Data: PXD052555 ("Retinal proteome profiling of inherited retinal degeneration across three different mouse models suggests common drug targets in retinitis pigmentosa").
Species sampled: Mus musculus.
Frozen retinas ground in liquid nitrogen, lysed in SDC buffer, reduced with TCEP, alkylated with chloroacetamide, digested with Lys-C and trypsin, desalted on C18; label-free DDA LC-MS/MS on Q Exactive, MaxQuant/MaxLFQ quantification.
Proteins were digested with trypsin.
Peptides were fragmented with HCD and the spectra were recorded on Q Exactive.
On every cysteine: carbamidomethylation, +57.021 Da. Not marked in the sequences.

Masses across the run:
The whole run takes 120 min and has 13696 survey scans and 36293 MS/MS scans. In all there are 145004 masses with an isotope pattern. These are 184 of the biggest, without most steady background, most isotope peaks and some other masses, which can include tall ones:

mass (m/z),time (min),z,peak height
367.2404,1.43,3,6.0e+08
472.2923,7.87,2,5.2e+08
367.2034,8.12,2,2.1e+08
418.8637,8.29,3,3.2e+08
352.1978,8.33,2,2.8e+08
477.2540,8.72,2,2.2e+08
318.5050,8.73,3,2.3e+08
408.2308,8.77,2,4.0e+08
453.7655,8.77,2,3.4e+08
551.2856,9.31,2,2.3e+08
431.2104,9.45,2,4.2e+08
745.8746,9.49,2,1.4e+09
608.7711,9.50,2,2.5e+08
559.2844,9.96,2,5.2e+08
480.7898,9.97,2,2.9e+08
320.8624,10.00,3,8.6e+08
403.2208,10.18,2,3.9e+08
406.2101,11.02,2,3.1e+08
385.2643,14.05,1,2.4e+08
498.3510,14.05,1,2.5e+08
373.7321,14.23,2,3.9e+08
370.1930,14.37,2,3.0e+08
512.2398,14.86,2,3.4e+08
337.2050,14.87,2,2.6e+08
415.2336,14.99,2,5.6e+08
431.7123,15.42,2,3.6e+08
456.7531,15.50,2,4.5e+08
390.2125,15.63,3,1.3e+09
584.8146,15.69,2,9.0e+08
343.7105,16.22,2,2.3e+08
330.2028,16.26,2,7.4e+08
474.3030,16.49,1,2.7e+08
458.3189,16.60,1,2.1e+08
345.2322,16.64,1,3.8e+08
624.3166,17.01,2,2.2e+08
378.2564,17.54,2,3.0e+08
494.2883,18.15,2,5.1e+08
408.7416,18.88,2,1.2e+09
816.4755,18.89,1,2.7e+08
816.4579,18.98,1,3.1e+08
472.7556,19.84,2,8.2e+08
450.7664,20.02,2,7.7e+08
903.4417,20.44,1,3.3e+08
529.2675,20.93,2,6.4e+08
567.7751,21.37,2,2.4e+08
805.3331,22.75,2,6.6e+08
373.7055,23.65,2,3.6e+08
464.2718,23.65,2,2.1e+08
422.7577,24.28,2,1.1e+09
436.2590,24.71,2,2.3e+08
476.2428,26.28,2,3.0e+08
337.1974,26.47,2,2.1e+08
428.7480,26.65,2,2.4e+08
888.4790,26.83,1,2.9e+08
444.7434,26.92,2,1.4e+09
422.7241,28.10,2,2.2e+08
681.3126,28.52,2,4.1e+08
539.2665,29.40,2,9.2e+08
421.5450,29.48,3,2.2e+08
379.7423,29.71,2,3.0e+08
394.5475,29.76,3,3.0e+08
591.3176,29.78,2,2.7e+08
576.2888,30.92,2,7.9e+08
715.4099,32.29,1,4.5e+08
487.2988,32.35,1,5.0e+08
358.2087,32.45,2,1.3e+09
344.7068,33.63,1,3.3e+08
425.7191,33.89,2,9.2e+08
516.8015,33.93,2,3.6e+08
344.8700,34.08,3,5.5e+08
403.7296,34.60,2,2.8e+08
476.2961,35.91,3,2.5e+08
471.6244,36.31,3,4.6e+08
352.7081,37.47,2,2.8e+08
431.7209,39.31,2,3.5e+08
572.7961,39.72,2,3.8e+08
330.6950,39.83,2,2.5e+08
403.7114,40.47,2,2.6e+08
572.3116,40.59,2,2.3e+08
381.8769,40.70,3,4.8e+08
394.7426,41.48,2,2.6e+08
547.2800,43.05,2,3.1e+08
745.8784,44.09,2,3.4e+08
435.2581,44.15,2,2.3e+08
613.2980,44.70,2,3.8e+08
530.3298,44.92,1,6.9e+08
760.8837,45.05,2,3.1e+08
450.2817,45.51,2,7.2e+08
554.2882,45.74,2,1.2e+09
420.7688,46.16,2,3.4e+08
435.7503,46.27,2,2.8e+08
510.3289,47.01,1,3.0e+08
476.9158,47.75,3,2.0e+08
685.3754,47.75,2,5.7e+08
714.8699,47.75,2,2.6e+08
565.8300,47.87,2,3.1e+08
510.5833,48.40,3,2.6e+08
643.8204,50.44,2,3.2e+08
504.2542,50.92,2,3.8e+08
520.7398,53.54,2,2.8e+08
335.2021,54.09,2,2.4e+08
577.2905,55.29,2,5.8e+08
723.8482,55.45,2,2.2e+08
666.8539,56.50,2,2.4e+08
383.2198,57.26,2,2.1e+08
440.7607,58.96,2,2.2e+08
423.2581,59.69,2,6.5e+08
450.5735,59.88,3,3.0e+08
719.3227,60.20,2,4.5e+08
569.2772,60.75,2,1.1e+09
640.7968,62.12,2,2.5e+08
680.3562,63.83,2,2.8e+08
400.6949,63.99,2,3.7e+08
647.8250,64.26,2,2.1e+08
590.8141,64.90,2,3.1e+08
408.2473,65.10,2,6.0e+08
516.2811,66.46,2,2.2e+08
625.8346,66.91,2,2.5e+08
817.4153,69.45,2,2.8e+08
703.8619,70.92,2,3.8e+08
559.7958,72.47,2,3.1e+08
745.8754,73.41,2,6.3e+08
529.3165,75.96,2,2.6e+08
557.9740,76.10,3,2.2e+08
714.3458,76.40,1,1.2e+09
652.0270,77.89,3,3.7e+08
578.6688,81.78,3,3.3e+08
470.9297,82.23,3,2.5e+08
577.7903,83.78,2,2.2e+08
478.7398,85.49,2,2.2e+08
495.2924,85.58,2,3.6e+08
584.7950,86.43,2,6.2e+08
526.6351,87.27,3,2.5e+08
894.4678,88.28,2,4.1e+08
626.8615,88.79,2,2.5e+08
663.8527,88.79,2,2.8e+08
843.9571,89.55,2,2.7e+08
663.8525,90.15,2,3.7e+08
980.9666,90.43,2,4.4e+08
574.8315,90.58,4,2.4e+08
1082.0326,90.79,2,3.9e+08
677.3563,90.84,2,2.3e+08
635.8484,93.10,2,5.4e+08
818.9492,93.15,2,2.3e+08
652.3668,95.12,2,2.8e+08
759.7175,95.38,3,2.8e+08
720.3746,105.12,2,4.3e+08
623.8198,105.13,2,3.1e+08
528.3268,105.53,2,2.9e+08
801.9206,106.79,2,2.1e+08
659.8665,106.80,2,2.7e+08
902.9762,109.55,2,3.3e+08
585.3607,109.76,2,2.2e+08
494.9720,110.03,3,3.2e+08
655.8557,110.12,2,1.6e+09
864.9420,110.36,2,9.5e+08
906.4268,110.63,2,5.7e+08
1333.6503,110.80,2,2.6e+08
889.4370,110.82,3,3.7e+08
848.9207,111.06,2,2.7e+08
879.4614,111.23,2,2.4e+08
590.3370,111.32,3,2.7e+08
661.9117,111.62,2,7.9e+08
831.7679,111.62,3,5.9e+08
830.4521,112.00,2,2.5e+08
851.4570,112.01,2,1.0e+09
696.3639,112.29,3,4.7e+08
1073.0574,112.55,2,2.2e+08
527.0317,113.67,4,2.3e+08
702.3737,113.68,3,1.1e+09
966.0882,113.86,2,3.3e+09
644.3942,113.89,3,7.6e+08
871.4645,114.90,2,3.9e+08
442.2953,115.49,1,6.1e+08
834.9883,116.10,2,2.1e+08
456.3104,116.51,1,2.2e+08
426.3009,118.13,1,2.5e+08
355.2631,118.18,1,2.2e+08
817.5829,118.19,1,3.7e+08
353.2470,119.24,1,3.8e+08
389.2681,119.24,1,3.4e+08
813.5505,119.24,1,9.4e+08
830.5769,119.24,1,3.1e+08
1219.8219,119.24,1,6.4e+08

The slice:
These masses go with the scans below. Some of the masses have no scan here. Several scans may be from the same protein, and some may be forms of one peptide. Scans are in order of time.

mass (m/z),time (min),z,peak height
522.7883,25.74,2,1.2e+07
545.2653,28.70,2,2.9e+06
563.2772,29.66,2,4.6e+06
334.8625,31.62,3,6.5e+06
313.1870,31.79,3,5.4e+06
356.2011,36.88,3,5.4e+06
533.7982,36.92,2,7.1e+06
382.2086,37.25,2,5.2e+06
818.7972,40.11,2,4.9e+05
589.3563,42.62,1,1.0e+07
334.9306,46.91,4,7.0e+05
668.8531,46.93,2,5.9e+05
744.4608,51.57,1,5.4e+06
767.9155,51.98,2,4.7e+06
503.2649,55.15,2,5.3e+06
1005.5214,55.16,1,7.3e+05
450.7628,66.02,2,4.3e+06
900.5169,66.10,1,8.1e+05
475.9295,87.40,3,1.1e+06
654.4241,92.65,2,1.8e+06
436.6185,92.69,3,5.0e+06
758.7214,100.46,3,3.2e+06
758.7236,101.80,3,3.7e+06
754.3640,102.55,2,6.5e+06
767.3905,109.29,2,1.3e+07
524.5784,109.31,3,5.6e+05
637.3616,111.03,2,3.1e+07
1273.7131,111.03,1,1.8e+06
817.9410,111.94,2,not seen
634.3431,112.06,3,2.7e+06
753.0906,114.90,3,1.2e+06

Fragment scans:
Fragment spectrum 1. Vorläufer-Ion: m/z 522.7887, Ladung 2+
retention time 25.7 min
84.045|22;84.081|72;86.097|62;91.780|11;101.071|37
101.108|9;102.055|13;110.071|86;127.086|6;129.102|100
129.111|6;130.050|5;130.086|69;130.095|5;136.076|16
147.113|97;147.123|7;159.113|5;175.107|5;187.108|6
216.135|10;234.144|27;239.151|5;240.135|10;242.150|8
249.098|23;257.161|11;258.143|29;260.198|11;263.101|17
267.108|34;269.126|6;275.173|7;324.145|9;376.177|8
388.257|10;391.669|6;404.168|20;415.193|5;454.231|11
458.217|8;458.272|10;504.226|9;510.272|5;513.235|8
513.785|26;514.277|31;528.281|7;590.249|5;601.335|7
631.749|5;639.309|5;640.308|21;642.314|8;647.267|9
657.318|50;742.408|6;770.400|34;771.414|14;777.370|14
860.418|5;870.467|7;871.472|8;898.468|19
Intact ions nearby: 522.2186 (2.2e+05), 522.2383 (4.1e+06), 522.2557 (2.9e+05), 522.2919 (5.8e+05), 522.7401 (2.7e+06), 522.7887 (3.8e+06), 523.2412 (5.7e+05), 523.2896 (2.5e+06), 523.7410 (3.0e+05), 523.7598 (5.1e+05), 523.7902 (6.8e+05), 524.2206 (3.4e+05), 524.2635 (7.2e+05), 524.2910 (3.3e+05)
Peptide: ERELELQK
Probability: 99%
Competing matches: none in contention
Matched peaks: 84.045: immonium E-H2O | 84.081: immonium K-NH3 | 86.097: immonium L/I | 101.071: immonium Q | 101.108: immonium K | 102.055: a1+ | 129.102: y1-H2O+ | 130.086: y1-NH3+ | 147.113: y1+ | 242.150: internal LQ | 257.161: y2-H2O+ | 258.143: y2-NH3+ | 269.126: b2-NH3+ | 275.173: y2+ | 388.257: y3+ | 415.193: b3+ | 458.272: y7++ | 510.272: b4-H2O+ | 513.785: precursor-H2O++ | 514.277: precursor-NH3++ | 528.281: b4+ | 639.309: b5-H2O+ | 657.318: b5+ | 742.408: y6-NH3+ | 770.400: b6+ | 870.467: a7+ | 871.472: a7+ 13C | 898.468: b7+

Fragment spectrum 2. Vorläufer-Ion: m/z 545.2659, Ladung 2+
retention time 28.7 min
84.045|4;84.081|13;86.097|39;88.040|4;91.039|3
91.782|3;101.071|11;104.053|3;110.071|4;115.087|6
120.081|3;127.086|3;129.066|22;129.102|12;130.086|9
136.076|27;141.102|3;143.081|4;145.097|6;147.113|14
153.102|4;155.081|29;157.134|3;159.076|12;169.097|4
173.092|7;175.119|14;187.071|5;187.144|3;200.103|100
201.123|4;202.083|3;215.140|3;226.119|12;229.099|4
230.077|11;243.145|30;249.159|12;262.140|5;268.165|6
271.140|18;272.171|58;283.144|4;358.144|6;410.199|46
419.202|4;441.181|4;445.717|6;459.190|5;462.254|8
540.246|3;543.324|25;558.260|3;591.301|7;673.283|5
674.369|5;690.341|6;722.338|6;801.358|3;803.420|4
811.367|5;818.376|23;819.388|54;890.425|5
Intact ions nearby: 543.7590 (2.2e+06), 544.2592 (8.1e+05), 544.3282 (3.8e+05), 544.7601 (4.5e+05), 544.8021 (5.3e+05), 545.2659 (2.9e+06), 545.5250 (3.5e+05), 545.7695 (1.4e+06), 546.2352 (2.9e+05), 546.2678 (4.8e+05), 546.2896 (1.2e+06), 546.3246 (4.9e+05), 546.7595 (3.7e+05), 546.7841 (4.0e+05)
Peptide: AGAAPMETVDK
Probability: 99%
Competing matches: none in contention
Matched peaks: 84.045: immonium E-H2O | 84.081: immonium K-NH3 | 88.040: immonium D | 101.071: a2+ | 104.053: immonium M | 115.087: internal AA-CO | 129.066: b2+ | 129.102: y1-H2O+ | 130.086: y1-NH3+ | 141.102: internal AP-CO | 143.081: internal AA | 147.113: y1+ | 169.097: internal AP | 200.103: b3+ | 201.123: internal TV | 229.099: internal PM | 243.145: a4+ | 262.140: y2+ | 271.140: b4+ | 358.144: internal PME | 410.199: y7++ | 445.717: y8++ | 459.190: internal PMET | 462.254: y4+ | 558.260: internal PMETV | 591.301: y5+ | 673.283: internal PMETVD | 722.338: y6+ | 819.388: y7+ | 890.425: y8+

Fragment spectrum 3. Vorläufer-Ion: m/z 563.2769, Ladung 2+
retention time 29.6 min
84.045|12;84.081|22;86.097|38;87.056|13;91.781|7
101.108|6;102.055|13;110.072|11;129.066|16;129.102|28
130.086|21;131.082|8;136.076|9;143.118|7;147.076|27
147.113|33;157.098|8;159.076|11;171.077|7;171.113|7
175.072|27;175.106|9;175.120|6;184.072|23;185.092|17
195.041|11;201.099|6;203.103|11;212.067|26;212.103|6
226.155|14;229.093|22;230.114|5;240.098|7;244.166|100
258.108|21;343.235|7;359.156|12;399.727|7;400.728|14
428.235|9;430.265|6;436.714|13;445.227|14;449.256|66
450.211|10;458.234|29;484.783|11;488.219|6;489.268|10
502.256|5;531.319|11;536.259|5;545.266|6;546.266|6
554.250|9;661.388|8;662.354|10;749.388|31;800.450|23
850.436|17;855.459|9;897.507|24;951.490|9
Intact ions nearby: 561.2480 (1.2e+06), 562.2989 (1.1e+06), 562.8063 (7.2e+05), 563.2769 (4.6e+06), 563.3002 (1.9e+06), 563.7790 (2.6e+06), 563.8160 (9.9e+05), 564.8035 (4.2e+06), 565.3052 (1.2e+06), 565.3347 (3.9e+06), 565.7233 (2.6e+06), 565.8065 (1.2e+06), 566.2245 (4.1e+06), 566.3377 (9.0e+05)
Peptide: SSTTSMTSVPK
Probability: 99%
Competing matches: none in contention
Matched peaks: 84.081: immonium K-NH3 | 101.108: immonium K | 129.102: y1-H2O+ | 130.086: y1-NH3+ | 147.076: a2+ | 147.113: y1+ | 175.072: b2+ | 226.155: y2-H2O+ | 244.166: y2+ | 258.108: b3-H2O+ | 343.235: y3+ | 359.156: b4-H2O+ | 430.265: y4+ | 531.319: y5+ | 662.354: y6+ | 749.388: y7+ | 850.436: y8+ | 951.490: y9+

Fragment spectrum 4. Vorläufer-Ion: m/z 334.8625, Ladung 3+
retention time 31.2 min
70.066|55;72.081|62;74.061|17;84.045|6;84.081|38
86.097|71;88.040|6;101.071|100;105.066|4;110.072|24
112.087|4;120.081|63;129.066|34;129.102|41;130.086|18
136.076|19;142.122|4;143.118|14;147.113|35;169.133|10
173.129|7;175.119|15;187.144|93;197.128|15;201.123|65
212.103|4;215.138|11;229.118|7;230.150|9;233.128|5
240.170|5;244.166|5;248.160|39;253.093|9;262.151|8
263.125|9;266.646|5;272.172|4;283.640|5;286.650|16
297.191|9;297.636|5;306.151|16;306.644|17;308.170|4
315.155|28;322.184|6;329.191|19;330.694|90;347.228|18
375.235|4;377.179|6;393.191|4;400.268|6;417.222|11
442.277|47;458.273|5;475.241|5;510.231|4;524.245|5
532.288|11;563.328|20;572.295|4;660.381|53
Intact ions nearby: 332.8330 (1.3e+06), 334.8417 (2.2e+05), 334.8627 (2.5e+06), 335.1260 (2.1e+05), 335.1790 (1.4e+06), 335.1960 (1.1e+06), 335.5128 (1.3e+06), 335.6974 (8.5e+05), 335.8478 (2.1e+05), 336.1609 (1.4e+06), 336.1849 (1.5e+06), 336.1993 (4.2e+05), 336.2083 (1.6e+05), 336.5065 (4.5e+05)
Peptide: GATIPYRPK
Probability: 90%
Competing matches: none in contention
Matched peaks: 70.066: immonium P | 74.061: y1++ | 84.081: immonium K-NH3 | 86.097: immonium L/I | 101.071: a2+ | 112.087: immonium R-NH3 | 129.066: b2+ | 129.102: y1-H2O+ | 130.086: y1-NH3+ | 136.076: immonium Y | 147.113: y1+ | 187.144: internal TI-CO | 197.128: internal TI-H2O | 212.103: b3-H2O+ | 215.138: internal TI | 244.166: y2+ | 322.184: y5-NH3++ | 329.191: precursor-NH3+++ | 330.694: y5++ | 400.268: y3+ | 417.222: internal PYR | 563.328: y4+ | 660.381: y5+

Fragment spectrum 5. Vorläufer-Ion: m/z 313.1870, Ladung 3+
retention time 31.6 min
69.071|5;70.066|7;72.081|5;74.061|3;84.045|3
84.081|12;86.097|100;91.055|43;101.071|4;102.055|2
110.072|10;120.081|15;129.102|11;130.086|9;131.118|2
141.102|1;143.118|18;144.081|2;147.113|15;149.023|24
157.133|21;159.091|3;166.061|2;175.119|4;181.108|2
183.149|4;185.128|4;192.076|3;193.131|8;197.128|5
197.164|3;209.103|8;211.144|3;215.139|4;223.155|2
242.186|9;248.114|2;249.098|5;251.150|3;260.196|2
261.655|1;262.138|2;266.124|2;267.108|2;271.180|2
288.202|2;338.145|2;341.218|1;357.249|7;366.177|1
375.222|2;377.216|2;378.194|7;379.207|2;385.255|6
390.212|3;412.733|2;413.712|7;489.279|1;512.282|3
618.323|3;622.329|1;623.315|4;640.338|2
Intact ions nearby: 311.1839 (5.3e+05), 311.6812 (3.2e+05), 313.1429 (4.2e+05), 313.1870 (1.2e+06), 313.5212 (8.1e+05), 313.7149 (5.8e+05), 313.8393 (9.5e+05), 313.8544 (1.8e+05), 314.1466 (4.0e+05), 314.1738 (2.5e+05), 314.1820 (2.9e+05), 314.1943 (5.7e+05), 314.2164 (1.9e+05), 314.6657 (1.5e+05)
Peptide: IAIQHLDK
Probability: 99%
Competing matches: none in contention
Matched peaks: 74.061: y1++ | 84.045: immonium Q-NH3 | 84.081: immonium K-NH3 | 86.097: immonium L/I | 101.071: immonium Q | 110.072: immonium H | 129.102: y1-H2O+ | 130.086: y1-NH3+ | 147.113: y1+ | 157.133: a2+ | 185.128: b2+ | 262.138: y2+ | 366.177: internal HLD | 375.222: y3+ | 377.216: y6++ | 379.207: internal IQH | 412.733: y7++ | 512.282: y4+ | 622.329: y5-H2O+ | 623.315: y5-NH3+ | 640.338: y5+

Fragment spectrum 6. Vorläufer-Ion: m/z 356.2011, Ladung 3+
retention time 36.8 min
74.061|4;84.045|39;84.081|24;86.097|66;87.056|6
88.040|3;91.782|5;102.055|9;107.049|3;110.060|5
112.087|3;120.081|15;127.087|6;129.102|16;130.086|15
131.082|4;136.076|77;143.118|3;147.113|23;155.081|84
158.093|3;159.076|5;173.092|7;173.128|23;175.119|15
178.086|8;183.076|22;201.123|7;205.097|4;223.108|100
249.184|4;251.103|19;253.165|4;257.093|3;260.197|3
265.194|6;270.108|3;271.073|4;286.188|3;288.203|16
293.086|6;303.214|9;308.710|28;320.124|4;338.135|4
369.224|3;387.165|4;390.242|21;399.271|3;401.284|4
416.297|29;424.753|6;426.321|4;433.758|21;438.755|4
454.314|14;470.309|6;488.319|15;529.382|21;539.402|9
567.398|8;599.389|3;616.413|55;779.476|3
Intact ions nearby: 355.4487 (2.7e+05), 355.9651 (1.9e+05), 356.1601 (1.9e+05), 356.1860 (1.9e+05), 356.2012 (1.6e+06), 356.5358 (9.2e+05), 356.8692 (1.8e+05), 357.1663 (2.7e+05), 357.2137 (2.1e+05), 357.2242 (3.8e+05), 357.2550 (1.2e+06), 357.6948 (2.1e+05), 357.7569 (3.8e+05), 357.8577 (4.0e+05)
Peptide: EASYSLIRK
Probability: 99%
Competing matches: none in contention
Matched peaks: 74.061: y1++ | 84.045: immonium E-H2O | 84.081: immonium K-NH3 | 86.097: immonium L/I | 102.055: a1+ | 112.087: immonium R-NH3 | 129.102: y1-H2O+ | 130.086: y1-NH3+ | 131.082: internal AS-CO | 136.076: immonium Y | 147.113: y1+ | 159.076: internal AS | 173.092: a2+ | 173.128: internal SL-CO | 183.076: b2-H2O+ | 201.123: internal SL | 223.108: internal SY-CO | 251.103: internal SY | 265.194: y4++ | 270.108: b3-H2O+ | 286.188: y2-NH3+ | 303.214: y2+ | 308.710: y5++ | 320.124: internal SYS-H2O | 338.135: internal SYS | 390.242: y6++ | 399.271: y3-NH3+ | 416.297: y3+ | 424.753: y7-H2O++ | 433.758: y7++ | 470.309: internal SLIR | 529.382: y4+ | 599.389: y5-NH3+ | 616.413: y5+ | 779.476: y6+

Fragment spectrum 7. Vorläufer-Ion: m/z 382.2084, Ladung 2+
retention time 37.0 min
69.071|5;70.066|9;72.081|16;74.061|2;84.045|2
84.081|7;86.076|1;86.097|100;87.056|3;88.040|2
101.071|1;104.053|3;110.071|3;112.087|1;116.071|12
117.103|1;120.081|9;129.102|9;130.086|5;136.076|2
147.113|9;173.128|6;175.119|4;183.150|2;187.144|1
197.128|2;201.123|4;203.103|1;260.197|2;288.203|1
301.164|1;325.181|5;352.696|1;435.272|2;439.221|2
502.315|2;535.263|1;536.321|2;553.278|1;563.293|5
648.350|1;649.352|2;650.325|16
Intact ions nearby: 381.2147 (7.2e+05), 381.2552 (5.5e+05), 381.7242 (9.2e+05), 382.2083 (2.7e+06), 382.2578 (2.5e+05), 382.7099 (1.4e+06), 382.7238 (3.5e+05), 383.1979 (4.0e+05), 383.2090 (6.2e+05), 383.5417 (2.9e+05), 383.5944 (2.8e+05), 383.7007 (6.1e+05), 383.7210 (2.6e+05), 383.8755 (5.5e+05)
Peptide: ISGRFSP
Probability: 90%
Competing matches: none in contention
Matched peaks: 70.066: immonium P | 86.097: immonium L/I | 112.087: immonium R-NH3 | 116.071: y1+ | 120.081: immonium F | 173.128: a2+ | 201.123: b2+ | 203.103: y2+ | 301.164: internal SGR | 563.293: y5+ | 648.350: b6+ | 650.325: y6+

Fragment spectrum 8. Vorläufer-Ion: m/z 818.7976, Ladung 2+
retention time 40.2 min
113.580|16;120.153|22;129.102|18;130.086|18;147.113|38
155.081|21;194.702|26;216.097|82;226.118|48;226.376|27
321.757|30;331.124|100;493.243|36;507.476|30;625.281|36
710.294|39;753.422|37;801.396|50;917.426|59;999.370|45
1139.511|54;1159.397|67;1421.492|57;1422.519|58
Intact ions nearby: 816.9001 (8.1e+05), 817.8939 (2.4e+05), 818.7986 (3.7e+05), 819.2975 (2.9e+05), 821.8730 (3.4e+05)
Peptide: SQDFCCEGCGSAMK
Probability: 99%
Competing matches: none in contention
Matched peaks: 129.102: y1-H2O+ | 130.086: y1-NH3+ | 147.113: y1+ | 216.097: b2+ | 331.124: b3+ | 493.243: y5+ | 710.294: y7+ | 999.370: y9+ | 1159.397: y10+ | 1421.492: y12+

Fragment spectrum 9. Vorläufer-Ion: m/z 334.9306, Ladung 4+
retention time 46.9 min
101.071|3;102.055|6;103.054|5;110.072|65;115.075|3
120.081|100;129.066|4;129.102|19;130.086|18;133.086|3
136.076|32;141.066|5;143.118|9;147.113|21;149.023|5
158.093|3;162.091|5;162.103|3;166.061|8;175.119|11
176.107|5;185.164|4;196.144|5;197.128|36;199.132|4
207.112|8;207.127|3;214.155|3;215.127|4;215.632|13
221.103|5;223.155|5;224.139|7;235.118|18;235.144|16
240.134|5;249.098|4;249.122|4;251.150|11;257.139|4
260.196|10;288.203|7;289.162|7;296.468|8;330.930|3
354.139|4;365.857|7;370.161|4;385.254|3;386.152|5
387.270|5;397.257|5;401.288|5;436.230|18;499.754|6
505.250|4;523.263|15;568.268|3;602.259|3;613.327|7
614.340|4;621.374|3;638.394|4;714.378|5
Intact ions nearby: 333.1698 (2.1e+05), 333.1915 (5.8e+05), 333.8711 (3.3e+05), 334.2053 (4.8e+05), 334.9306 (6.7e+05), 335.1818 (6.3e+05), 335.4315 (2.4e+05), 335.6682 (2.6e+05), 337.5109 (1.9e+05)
Peptide: QLPHFTSEHIK
Probability: 99%
Competing matches: none in contention
Matched peaks: 101.071: a1+ | 102.055: immonium E | 110.072: immonium H | 120.081: immonium F | 129.102: y1-H2O+ | 130.086: y1-NH3+ | 147.113: y1+ | 176.107: y4+++ | 199.132: y3++ | 214.155: a2+ | 223.155: internal HI-CO | 224.139: b2-H2O+ | 235.118: internal PH | 249.122: internal FT | 251.150: internal HI | 260.196: y2+ | 354.139: internal SEH | 365.857: y9+++ | 397.257: y3+ | 499.754: y8++ | 613.327: y5+ | 714.378: y6+

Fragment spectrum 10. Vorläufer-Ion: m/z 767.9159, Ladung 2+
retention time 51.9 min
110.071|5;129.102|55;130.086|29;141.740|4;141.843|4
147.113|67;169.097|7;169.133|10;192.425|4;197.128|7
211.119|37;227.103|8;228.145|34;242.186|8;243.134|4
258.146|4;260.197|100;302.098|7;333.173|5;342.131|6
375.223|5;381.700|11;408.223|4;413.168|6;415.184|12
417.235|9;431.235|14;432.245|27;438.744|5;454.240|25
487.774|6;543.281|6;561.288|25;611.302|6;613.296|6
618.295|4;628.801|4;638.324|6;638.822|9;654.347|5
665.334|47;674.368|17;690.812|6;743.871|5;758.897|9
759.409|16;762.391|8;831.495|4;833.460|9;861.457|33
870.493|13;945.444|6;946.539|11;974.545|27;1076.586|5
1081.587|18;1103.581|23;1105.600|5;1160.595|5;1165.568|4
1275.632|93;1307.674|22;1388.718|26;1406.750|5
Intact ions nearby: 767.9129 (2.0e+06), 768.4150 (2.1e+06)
Peptide: ARPEPNPVIEGDLK
Probability: 99%
Competing matches: none in contention
Matched peaks: 129.102: y1-H2O+ | 130.086: y1-NH3+ | 147.113: y1+ | 169.133: internal PV-CO | 197.128: internal PV | 211.119: b2-NH3+ | 227.103: internal PE | 228.145: b2+ | 242.186: y2-H2O+ | 243.134: internal IE | 260.197: y2+ | 302.098: internal EGD | 375.223: y3+ | 381.700: b7++ | 408.223: internal PNPV | 415.184: internal IEGD | 431.235: b8++ | 432.245: y4+ | 454.240: b4+ | 487.774: b9++ | 543.281: y5-H2O+ | 561.288: y5+ | 611.302: internal PVIEGD | 638.324: b12++ | 654.347: y12++ | 665.334: b6+ | 674.368: y6+ | 759.409: precursor-NH3++ | 762.391: b7+ | 833.460: a8+ | 861.457: b8+ | 870.493: y8+ | 946.539: a9+ | 974.545: b9+ | 1081.587: y10+ | 1103.581: b10+ | 1160.595: b11+ | 1275.632: b12+ | 1307.674: y12+ | 1388.718: b13+

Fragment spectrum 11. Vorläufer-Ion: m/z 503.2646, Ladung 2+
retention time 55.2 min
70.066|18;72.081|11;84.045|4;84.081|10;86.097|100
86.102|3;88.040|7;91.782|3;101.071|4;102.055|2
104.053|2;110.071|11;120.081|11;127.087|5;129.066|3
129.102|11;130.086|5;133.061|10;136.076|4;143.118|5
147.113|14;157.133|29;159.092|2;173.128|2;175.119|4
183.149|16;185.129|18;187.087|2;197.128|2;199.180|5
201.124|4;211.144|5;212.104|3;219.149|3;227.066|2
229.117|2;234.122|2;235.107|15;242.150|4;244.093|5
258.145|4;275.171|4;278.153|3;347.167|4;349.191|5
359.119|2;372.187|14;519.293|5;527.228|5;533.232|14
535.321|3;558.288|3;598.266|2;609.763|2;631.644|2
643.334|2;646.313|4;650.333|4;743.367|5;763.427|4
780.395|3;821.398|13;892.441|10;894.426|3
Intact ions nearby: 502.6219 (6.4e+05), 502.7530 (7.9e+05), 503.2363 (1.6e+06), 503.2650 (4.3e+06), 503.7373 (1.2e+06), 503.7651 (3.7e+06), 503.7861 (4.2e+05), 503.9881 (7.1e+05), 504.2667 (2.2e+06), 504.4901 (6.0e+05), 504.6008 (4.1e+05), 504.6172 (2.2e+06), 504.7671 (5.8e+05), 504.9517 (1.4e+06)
Peptide: IAGNMGLAMK
Probability: 99%
Competing matches: none in contention
Matched peaks: 84.081: immonium K-NH3 | 86.097: immonium L/I | 101.071: internal AG-CO | 104.053: immonium M | 129.066: internal AG | 129.102: y1-H2O+ | 130.086: y1-NH3+ | 147.113: y1+ | 157.133: a2+ | 185.129: b2+ | 242.150: b3+ | 278.153: y2+ | 349.191: y3+ | 519.293: y5+ | 527.228: b6-NH3+ | 650.333: y6+ | 821.398: y8+ | 892.441: y9+

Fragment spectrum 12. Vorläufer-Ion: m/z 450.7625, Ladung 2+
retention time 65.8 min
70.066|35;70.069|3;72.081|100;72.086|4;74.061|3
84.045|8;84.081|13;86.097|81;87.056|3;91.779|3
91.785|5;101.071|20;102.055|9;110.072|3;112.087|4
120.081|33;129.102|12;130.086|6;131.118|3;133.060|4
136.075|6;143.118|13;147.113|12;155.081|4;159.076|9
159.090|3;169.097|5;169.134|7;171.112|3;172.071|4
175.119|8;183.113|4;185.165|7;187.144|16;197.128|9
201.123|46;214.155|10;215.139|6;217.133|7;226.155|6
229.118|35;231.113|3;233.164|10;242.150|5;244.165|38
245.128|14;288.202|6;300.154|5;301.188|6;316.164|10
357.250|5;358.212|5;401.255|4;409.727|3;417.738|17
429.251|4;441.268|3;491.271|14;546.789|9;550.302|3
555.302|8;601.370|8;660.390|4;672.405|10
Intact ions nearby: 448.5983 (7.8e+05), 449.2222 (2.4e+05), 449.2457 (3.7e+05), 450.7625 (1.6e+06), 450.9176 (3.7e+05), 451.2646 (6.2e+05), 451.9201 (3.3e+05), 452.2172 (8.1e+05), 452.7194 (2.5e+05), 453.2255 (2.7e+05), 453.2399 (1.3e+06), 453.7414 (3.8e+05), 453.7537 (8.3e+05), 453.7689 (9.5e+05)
Peptide: VEAPFIPK
Probability: 99%
Competing matches: none in contention
Matched peaks: 70.066: immonium P | 72.081: immonium V | 84.045: immonium E-H2O | 84.081: immonium K-NH3 | 86.097: immonium L/I | 102.055: immonium E | 120.081: immonium F | 129.102: y1-H2O+ | 130.086: y1-NH3+ | 147.113: y1+ | 169.097: internal AP | 201.123: a2+ | 217.133: internal PF-CO | 226.155: y2-H2O+ | 229.118: b2+ | 244.165: y2+ | 245.128: internal PF | 300.154: b3+ | 301.188: y5++ | 316.164: internal APF | 357.250: y3+ | 358.212: internal PFI | 429.251: internal APFI | 601.370: y5+ | 672.405: y6+

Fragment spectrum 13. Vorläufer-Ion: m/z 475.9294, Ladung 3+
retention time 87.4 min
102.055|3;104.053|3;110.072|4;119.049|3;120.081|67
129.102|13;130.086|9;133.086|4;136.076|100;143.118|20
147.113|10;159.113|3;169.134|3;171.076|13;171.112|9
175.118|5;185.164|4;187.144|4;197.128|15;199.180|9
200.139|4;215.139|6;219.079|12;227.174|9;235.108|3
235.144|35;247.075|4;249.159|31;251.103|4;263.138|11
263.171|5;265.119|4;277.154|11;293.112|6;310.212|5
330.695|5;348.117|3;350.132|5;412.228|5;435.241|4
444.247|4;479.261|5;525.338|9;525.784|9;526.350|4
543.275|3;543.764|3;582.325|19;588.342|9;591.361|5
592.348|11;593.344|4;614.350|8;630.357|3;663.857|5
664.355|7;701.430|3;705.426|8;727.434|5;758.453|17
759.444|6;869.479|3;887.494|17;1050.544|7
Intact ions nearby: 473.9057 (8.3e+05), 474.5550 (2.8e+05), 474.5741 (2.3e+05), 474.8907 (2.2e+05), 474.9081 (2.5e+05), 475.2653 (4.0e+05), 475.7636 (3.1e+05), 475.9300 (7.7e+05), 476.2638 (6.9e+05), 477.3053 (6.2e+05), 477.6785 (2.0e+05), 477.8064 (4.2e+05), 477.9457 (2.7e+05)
Peptide: VYLYEGLLGRDK
Probability: 99%
Competing matches: none in contention
Matched peaks: 102.055: immonium E | 129.102: y1-H2O+ | 130.086: y1-NH3+ | 136.076: immonium Y | 143.118: internal GL-CO | 147.113: y1+ | 171.112: internal GL | 199.180: internal LL-CO | 227.174: internal LL | 235.144: a2+ | 249.159: internal YL-CO | 263.138: b2+ | 265.119: internal YE-CO | 277.154: internal YL | 293.112: internal YE | 350.132: internal YEG | 435.241: y8-H2O++ | 444.247: y8++ | 525.784: y9++ | 582.325: y10++ | 588.342: y5+ | 663.857: y11++ | 664.355: y11++ 13C | 701.430: y6+ | 758.453: y7+ | 869.479: y8-H2O+ | 887.494: y8+

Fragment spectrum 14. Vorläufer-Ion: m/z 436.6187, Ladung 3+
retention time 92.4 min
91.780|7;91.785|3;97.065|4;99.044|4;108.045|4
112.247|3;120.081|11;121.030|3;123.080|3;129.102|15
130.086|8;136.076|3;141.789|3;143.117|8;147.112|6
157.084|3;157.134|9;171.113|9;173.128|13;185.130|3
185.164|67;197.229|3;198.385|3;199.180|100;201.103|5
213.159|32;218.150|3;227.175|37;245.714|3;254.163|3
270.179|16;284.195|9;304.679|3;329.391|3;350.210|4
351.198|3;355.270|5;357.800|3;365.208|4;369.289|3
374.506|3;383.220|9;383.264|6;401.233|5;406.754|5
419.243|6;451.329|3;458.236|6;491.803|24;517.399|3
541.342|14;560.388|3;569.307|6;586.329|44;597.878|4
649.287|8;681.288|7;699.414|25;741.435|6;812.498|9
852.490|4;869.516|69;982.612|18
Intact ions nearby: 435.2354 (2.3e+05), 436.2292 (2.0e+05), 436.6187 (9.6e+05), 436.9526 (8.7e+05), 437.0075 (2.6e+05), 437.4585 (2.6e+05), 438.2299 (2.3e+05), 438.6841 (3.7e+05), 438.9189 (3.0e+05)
Peptide: IIVLGLLPRGEK
Probability: 90%
Competing matches: none in contention
Matched peaks: 129.102: y1-H2O+ | 130.086: y1-NH3+ | 143.117: internal LG-CO | 147.112: y1+ | 171.113: internal LG | 185.164: internal IV-CO | 199.180: a2+ | 213.159: internal IV | 227.175: b2+ | 270.179: internal VLG | 284.195: internal LGL | 350.210: y6++ | 383.264: internal IVLG | 406.754: y7++ | 491.803: y9++ | 541.342: y10++ | 569.307: y5-NH3+ | 586.329: y5+ | 597.878: y11++ | 699.414: y6+ | 812.498: y7+ | 852.490: y8-NH3+ | 869.516: y8+ | 982.612: y9+

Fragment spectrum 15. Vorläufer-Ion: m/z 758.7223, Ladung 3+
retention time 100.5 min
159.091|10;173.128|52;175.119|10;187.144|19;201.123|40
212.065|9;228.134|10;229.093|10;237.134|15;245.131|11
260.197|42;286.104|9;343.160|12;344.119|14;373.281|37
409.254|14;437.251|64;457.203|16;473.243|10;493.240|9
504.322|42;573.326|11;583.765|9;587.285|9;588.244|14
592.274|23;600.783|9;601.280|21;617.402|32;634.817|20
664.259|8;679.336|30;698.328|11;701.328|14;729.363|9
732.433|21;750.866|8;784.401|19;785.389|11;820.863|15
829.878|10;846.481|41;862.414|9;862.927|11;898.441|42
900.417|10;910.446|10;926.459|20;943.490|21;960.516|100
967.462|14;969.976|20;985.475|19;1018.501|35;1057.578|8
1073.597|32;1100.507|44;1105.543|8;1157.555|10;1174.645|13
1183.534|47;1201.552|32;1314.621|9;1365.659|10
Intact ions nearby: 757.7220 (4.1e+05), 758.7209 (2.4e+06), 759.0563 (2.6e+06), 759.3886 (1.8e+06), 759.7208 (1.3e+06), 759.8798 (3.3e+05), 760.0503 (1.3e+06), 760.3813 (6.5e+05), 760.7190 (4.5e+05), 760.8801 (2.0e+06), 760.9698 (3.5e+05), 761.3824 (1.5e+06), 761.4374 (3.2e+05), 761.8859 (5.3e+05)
Peptide: LLDPDRMMQTILHFPQYR
Probability: 40%
Competing matches: none in contention
Matched peaks: 175.119: y1+ | 592.274: b10-H2O++ | 601.280: b10++ | 943.490: y7-NH3+ | 960.516: y7+ | 1073.597: y8+ | 1100.507: b9+ | 1174.645: y9+ | 1201.552: b10+

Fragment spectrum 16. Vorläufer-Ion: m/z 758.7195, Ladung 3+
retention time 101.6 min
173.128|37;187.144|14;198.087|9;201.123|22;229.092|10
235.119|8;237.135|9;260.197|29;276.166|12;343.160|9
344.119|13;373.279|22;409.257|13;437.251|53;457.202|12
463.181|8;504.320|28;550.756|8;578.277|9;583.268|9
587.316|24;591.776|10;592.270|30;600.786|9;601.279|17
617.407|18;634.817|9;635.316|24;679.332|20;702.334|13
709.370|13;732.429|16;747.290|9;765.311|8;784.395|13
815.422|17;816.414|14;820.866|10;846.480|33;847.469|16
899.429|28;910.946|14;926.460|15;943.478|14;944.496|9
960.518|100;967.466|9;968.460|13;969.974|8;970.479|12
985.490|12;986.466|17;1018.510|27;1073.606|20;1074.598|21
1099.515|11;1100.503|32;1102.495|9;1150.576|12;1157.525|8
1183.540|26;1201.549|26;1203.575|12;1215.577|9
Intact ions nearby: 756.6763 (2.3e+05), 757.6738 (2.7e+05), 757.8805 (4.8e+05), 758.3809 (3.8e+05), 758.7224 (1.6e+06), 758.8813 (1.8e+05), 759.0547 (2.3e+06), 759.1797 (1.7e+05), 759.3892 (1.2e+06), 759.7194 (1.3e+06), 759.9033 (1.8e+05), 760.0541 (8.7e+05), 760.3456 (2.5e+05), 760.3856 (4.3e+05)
Peptide: LLDPDRMMQTILHFPQYR
Probability: 35%
Competing matches: none in contention
Matched peaks: 550.756: b9++ | 592.270: b10-H2O++ | 601.279: b10++ | 943.478: y7-NH3+ | 1100.503: b9+ | 1183.540: b10-H2O+ | 1201.549: b10+

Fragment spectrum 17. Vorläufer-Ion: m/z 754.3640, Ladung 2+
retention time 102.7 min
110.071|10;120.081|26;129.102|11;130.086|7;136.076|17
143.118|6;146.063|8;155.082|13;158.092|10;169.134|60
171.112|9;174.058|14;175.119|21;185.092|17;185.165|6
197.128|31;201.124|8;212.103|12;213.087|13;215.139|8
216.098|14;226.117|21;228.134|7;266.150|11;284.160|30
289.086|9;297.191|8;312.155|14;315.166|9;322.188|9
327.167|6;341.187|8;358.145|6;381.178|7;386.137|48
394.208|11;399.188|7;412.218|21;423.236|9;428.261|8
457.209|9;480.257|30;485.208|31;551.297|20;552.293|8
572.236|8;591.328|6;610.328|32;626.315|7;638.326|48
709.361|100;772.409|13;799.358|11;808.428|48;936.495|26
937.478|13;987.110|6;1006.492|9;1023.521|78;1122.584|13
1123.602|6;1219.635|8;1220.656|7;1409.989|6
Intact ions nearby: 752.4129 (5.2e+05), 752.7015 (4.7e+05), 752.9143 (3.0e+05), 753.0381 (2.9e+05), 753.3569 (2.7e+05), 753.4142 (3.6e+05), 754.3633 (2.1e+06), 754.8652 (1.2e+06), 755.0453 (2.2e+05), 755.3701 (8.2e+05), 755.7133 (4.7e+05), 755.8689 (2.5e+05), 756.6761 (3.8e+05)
Peptide: (ac)-MDPVSQVASAGTFR
Probability: 99%
Competing matches: none in contention
Matched peaks: 120.081: immonium F | 143.118: internal VA-CO | 146.063: a1+ | 158.092: y1-NH3+ | 169.134: internal PV-CO | 171.112: internal VA | 174.058: b1+ | 175.119: y1+ | 185.092: internal DP-CO | 197.128: internal PV | 213.087: internal DP | 216.098: internal SQ | 228.134: internal QV | 266.150: internal PVS-H2O | 284.160: internal PVS | 289.086: b2+ | 312.155: internal DPV | 315.166: internal VSQ | 322.188: y2+ | 358.145: a3+ | 386.137: b3+ | 399.188: internal DPVS | 412.218: internal PVSQ | 423.236: y3+ | 457.209: a4+ | 480.257: y4+ | 485.208: b4+ | 551.297: y5+ | 572.236: b5+ | 610.328: y12++ | 638.326: y6+ | 709.361: y7+ | 799.358: b7+ | 808.428: y8+ | 936.495: y9+ | 1006.492: y10-NH3+ | 1023.521: y10+ | 1122.584: y11+ | 1219.635: y12+

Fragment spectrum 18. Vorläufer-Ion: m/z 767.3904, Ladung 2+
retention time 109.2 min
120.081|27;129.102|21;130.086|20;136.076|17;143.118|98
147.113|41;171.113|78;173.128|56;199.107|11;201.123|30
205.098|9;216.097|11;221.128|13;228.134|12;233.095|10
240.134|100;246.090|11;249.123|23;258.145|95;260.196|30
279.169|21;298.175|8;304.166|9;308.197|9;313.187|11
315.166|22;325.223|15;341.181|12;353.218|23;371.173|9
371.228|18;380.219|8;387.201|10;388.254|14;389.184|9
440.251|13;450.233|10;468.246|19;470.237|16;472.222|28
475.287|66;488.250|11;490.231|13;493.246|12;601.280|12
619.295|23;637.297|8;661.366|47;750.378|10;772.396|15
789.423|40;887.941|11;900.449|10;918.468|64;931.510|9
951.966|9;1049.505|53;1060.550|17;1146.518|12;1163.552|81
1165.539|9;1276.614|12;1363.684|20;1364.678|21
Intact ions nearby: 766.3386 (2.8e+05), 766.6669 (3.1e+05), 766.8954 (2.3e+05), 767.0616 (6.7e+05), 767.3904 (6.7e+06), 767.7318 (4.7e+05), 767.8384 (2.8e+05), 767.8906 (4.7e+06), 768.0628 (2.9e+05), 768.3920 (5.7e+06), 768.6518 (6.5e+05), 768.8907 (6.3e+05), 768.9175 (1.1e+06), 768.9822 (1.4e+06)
Peptide: GISLNMEQWSQLK
Probability: 99%
Competing matches: none in contention
Matched peaks: 129.102: y1-H2O+ | 130.086: y1-NH3+ | 143.118: a2+ | 147.113: y1+ | 171.113: b2+ | 173.128: internal IS-CO | 201.123: internal IS | 216.097: internal SQ | 228.134: internal LN | 240.134: b3-H2O+ | 246.090: internal NM | 258.145: b3+ | 260.196: y2+ | 315.166: internal SLN | 353.218: b4-H2O+ | 371.228: b4+ | 388.254: y3+ | 468.246: b5-NH3+ | 475.287: y4+ | 661.366: y5+ | 772.396: y6-NH3+ | 789.423: y6+ | 900.449: y7-H2O+ | 918.468: y7+ | 1049.505: y8+ | 1146.518: b10+ | 1163.552: y9+

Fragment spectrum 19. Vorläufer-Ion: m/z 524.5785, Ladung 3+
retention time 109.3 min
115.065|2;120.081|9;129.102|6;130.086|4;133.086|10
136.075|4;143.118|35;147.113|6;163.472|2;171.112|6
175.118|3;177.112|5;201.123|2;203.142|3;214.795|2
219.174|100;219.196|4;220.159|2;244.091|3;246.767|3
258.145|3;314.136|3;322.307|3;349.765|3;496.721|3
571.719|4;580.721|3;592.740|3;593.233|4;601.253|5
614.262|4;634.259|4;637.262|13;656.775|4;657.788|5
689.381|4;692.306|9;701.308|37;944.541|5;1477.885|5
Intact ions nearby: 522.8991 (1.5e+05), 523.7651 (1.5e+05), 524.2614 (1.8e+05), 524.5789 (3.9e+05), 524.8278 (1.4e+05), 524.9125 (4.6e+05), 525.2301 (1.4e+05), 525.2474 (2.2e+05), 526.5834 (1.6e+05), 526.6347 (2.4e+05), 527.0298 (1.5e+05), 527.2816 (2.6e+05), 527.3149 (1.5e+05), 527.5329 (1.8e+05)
Peptide: GISLNMEQWSQLK + a calcium ion in place of two protons (+37.947 Da) (site open)
Probability: 40%
Competing matches: none in contention
Matched peaks: 129.102: y1-H2O+ | 130.086: y1-NH3+ | 143.118: a2+ | 147.113: y1+ | 171.112: b2+ | 258.145: b3+ | 592.740: y9-NH3++ | 601.253: y9++ | 657.788: y10++ | 692.306: y11-H2O++ | 701.308: y11++

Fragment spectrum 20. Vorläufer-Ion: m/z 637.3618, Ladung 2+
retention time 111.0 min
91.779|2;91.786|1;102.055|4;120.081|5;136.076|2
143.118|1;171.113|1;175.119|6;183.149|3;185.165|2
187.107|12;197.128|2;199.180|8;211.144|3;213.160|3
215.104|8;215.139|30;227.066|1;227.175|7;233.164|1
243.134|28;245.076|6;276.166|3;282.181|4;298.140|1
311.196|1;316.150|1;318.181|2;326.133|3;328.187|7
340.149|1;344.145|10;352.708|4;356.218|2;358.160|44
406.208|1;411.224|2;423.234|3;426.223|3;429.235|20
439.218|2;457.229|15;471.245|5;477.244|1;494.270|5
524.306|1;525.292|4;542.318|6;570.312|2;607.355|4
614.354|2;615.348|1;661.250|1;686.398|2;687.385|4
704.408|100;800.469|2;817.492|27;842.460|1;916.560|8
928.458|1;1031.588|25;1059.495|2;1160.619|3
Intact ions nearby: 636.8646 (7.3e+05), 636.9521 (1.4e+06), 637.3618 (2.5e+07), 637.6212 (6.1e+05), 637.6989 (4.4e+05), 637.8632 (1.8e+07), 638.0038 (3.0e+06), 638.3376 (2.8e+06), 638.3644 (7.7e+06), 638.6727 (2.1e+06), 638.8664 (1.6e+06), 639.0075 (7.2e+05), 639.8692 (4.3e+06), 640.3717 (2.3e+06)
Peptide: LEDVLPLAFTR
Probability: 99%
Competing matches: none in contention
Matched peaks: 102.055: immonium E | 120.081: immonium F | 175.119: y1+ | 183.149: internal LP-CO | 185.165: internal VL-CO | 187.107: internal DV-CO | 211.144: internal LP | 213.160: internal VL | 215.104: internal DV | 215.139: a2+ | 227.066: internal ED-H2O | 243.134: b2+ | 245.076: internal ED | 276.166: y2+ | 282.181: internal PLA | 326.133: internal EDV-H2O | 328.187: internal DVL | 340.149: b3-H2O+ | 344.145: internal EDV | 352.708: y6++ | 358.160: b3+ | 406.208: y3-NH3+ | 423.234: y3+ | 429.235: a4+ | 439.218: b4-H2O+ | 457.229: b4+ | 477.244: y4-NH3+ | 494.270: y4+ | 542.318: a5+ | 570.312: b5+ | 607.355: y5+ | 686.398: y6-H2O+ | 687.385: y6-NH3+ | 704.408: y6+ | 800.469: y7-NH3+ | 817.492: y7+ | 916.560: y8+ | 1031.588: y9+

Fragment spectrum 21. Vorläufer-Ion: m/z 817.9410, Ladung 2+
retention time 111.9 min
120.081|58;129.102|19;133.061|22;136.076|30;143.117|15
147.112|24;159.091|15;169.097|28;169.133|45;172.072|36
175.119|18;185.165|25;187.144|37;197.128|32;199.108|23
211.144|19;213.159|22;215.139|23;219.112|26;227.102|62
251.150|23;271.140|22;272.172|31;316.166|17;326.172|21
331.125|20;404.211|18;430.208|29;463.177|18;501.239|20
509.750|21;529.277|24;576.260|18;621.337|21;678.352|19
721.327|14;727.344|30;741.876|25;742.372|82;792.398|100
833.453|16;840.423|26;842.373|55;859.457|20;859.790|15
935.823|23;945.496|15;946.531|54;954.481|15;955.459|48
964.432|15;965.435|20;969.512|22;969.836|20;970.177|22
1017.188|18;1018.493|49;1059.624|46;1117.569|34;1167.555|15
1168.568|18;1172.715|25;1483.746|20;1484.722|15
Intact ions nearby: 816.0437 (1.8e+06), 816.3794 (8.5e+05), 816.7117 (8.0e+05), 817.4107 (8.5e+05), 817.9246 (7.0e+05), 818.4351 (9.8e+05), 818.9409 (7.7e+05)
Peptide: LYRTDLALILSAGDN
Probability: 90%
Competing matches: none in contention
Matched peaks: 133.061: y1+ | 136.076: immonium Y | 463.177: y5+ | 576.260: y6+ | 833.453: b7+ | 946.531: b8+ | 969.512: y10-NH3+ | 1059.624: b9+ | 1172.715: b10+

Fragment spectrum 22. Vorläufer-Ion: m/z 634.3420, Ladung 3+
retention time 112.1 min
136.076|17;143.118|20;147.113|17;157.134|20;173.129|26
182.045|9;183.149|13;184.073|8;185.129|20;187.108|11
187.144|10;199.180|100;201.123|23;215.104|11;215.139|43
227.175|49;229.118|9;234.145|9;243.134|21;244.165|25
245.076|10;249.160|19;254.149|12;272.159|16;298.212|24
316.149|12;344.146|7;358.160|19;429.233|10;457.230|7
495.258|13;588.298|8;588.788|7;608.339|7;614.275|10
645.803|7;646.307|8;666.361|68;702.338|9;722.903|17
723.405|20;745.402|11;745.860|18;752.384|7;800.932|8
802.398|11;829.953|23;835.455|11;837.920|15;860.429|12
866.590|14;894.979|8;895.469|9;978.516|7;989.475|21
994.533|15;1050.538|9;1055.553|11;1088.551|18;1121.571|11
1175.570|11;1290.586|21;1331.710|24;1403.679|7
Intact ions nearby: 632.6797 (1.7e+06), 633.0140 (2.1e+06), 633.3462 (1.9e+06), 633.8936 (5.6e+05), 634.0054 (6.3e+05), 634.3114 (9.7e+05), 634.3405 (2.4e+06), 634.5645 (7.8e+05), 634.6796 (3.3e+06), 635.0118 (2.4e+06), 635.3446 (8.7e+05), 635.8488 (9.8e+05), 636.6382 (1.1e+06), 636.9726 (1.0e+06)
Compared with scan 20, this peptide measures about 627.30 Da heavier. The peaks in common include scan 20's b2+, b3+ and b4+. Moved by the same mass, divided by the ion's charge: that scan's y3+ to 1050.538 (y8+ here), y4+ to 1121.571 (y9+ here), y6+ to 1331.710 (y11+ here), y6++ to 666.361 (y11++ here).
Peptide: LEDVLPLAFTRLCEPK
Probability: 99%
Competing matches: none in contention
Matched peaks: 147.113: y1+ | 187.108: y3++ | 215.139: a2+ | 243.134: b2+ | 244.165: y2+ | 344.146: internal EDV | 358.160: b3+ | 429.233: a4+ | 457.230: b4+ | 666.361: y11++ | 722.903: y12++ | 723.405: y12++ 13C | 829.953: y14++ | 1050.538: y8+ | 1121.571: y9+ | 1331.710: y11+

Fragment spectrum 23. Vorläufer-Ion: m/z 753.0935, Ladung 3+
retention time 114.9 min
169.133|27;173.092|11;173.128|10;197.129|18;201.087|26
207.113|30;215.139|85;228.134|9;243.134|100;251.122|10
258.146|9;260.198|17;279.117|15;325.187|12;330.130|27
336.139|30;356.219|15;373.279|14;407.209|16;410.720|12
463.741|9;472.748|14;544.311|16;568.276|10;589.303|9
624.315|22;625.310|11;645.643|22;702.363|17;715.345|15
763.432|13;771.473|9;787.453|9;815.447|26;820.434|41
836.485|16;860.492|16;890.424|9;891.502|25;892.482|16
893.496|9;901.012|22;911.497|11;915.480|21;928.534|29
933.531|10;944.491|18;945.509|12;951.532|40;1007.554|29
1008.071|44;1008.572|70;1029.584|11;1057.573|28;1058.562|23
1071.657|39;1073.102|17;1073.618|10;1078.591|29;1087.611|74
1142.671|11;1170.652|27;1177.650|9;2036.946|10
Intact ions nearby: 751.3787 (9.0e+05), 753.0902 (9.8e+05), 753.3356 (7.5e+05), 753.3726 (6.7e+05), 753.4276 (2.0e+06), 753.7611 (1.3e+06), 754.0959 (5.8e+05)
Peptide: LELTEMARLLPVQENFLLK
Probability: 99%
Competing matches: none in contention
Matched peaks: 169.133: internal PV-CO | 197.129: internal PV | 215.139: a2+ | 228.134: internal VQ | 243.134: b2+ | 260.198: y2+ | 325.187: internal PVQ | 356.219: b3+ | 373.279: y3+ | 463.741: b8-H2O++ | 472.748: b8++ | 544.311: y9++ | 568.276: internal PVQEN | 715.345: internal PVQENF | 763.432: y6+ | 836.485: y14++ | 891.502: y7+ | 892.482: y15-NH3++ | 901.012: y15++ | 944.491: b8+ | 951.532: y16++ | 1008.071: y17++ | 1008.572: y17++ 13C | 1029.584: a9+ | 1057.573: b9+ | 1087.611: y9+ | 1170.652: b10+

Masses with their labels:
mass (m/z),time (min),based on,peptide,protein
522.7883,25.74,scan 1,ERELELQK,Sptan1
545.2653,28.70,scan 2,AGAAPMETVDK,Selenoh
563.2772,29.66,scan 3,SSTTSMTSVPK,Psmd2
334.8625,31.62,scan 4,GATIPYRPK,-
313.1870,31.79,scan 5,IAIQHLDK,Cct5
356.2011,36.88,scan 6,EASYSLIRK,Hp1bp3
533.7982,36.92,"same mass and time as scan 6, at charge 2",EASYSLIRK,Hp1bp3
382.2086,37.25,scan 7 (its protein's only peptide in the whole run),ISGRFSP,Pdpn (rests on one peptide)
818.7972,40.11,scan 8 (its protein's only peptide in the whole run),SQDFCCEGCGSAMK,Ube2j1 (rests on one peptide)
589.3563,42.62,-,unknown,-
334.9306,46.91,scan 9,QLPHFTSEHIK,Snrnp200
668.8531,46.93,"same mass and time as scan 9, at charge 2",QLPHFTSEHIK,Snrnp200
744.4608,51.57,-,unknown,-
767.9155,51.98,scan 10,ARPEPNPVIEGDLK,Ndufa8
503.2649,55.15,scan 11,IAGNMGLAMK,Scp2
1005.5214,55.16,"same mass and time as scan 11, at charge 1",IAGNMGLAMK,Scp2
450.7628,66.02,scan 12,VEAPFIPK,Prkaca (or a close relative)
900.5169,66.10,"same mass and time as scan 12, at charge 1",VEAPFIPK,Prkaca (or a close relative)
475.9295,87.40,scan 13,VYLYEGLLGRDK,Madd
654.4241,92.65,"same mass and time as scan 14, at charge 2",IIVLGLLPRGEK,-
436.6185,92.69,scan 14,IIVLGLLPRGEK,-
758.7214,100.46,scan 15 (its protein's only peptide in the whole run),LLDPDRMMQTILHFPQYR (only a guess),"Urb1, if the peptide is right (rests on one peptide)"
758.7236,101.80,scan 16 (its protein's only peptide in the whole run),LLDPDRMMQTILHFPQYR (only a guess),"Urb1, if the peptide is right (rests on one peptide)"
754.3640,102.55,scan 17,(ac)-MDPVSQVASAGTFR,Synpr
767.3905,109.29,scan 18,GISLNMEQWSQLK,Sub1
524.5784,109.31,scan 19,GISLNMEQWSQLK + a calcium ion in place of two protons (+37.947 Da) (site open) (only a guess),"Sub1, if the peptide is right"
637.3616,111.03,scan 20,LEDVLPLAFTR,Hp1bp3
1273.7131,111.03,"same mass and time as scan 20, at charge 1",LEDVLPLAFTR,Hp1bp3
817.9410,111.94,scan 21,LYRTDLALILSAGDN,Calb1
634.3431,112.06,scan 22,LEDVLPLAFTRLCEPK,Hp1bp3
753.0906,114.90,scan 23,LELTEMARLLPVQENFLLK,Calb1

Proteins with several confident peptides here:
- Scans 6, 20 and 22: 3 peptides of Heterochromatin protein 1-binding protein 3 (Hp1bp3, Q3TEA8). These scans cover residues 259-283 of its 554 residues.
- Scans 21 and 23: 2 peptides of Calbindin (Calb1, P12658). These scans cover residues 162-180 and 247-261 of its 261 residues.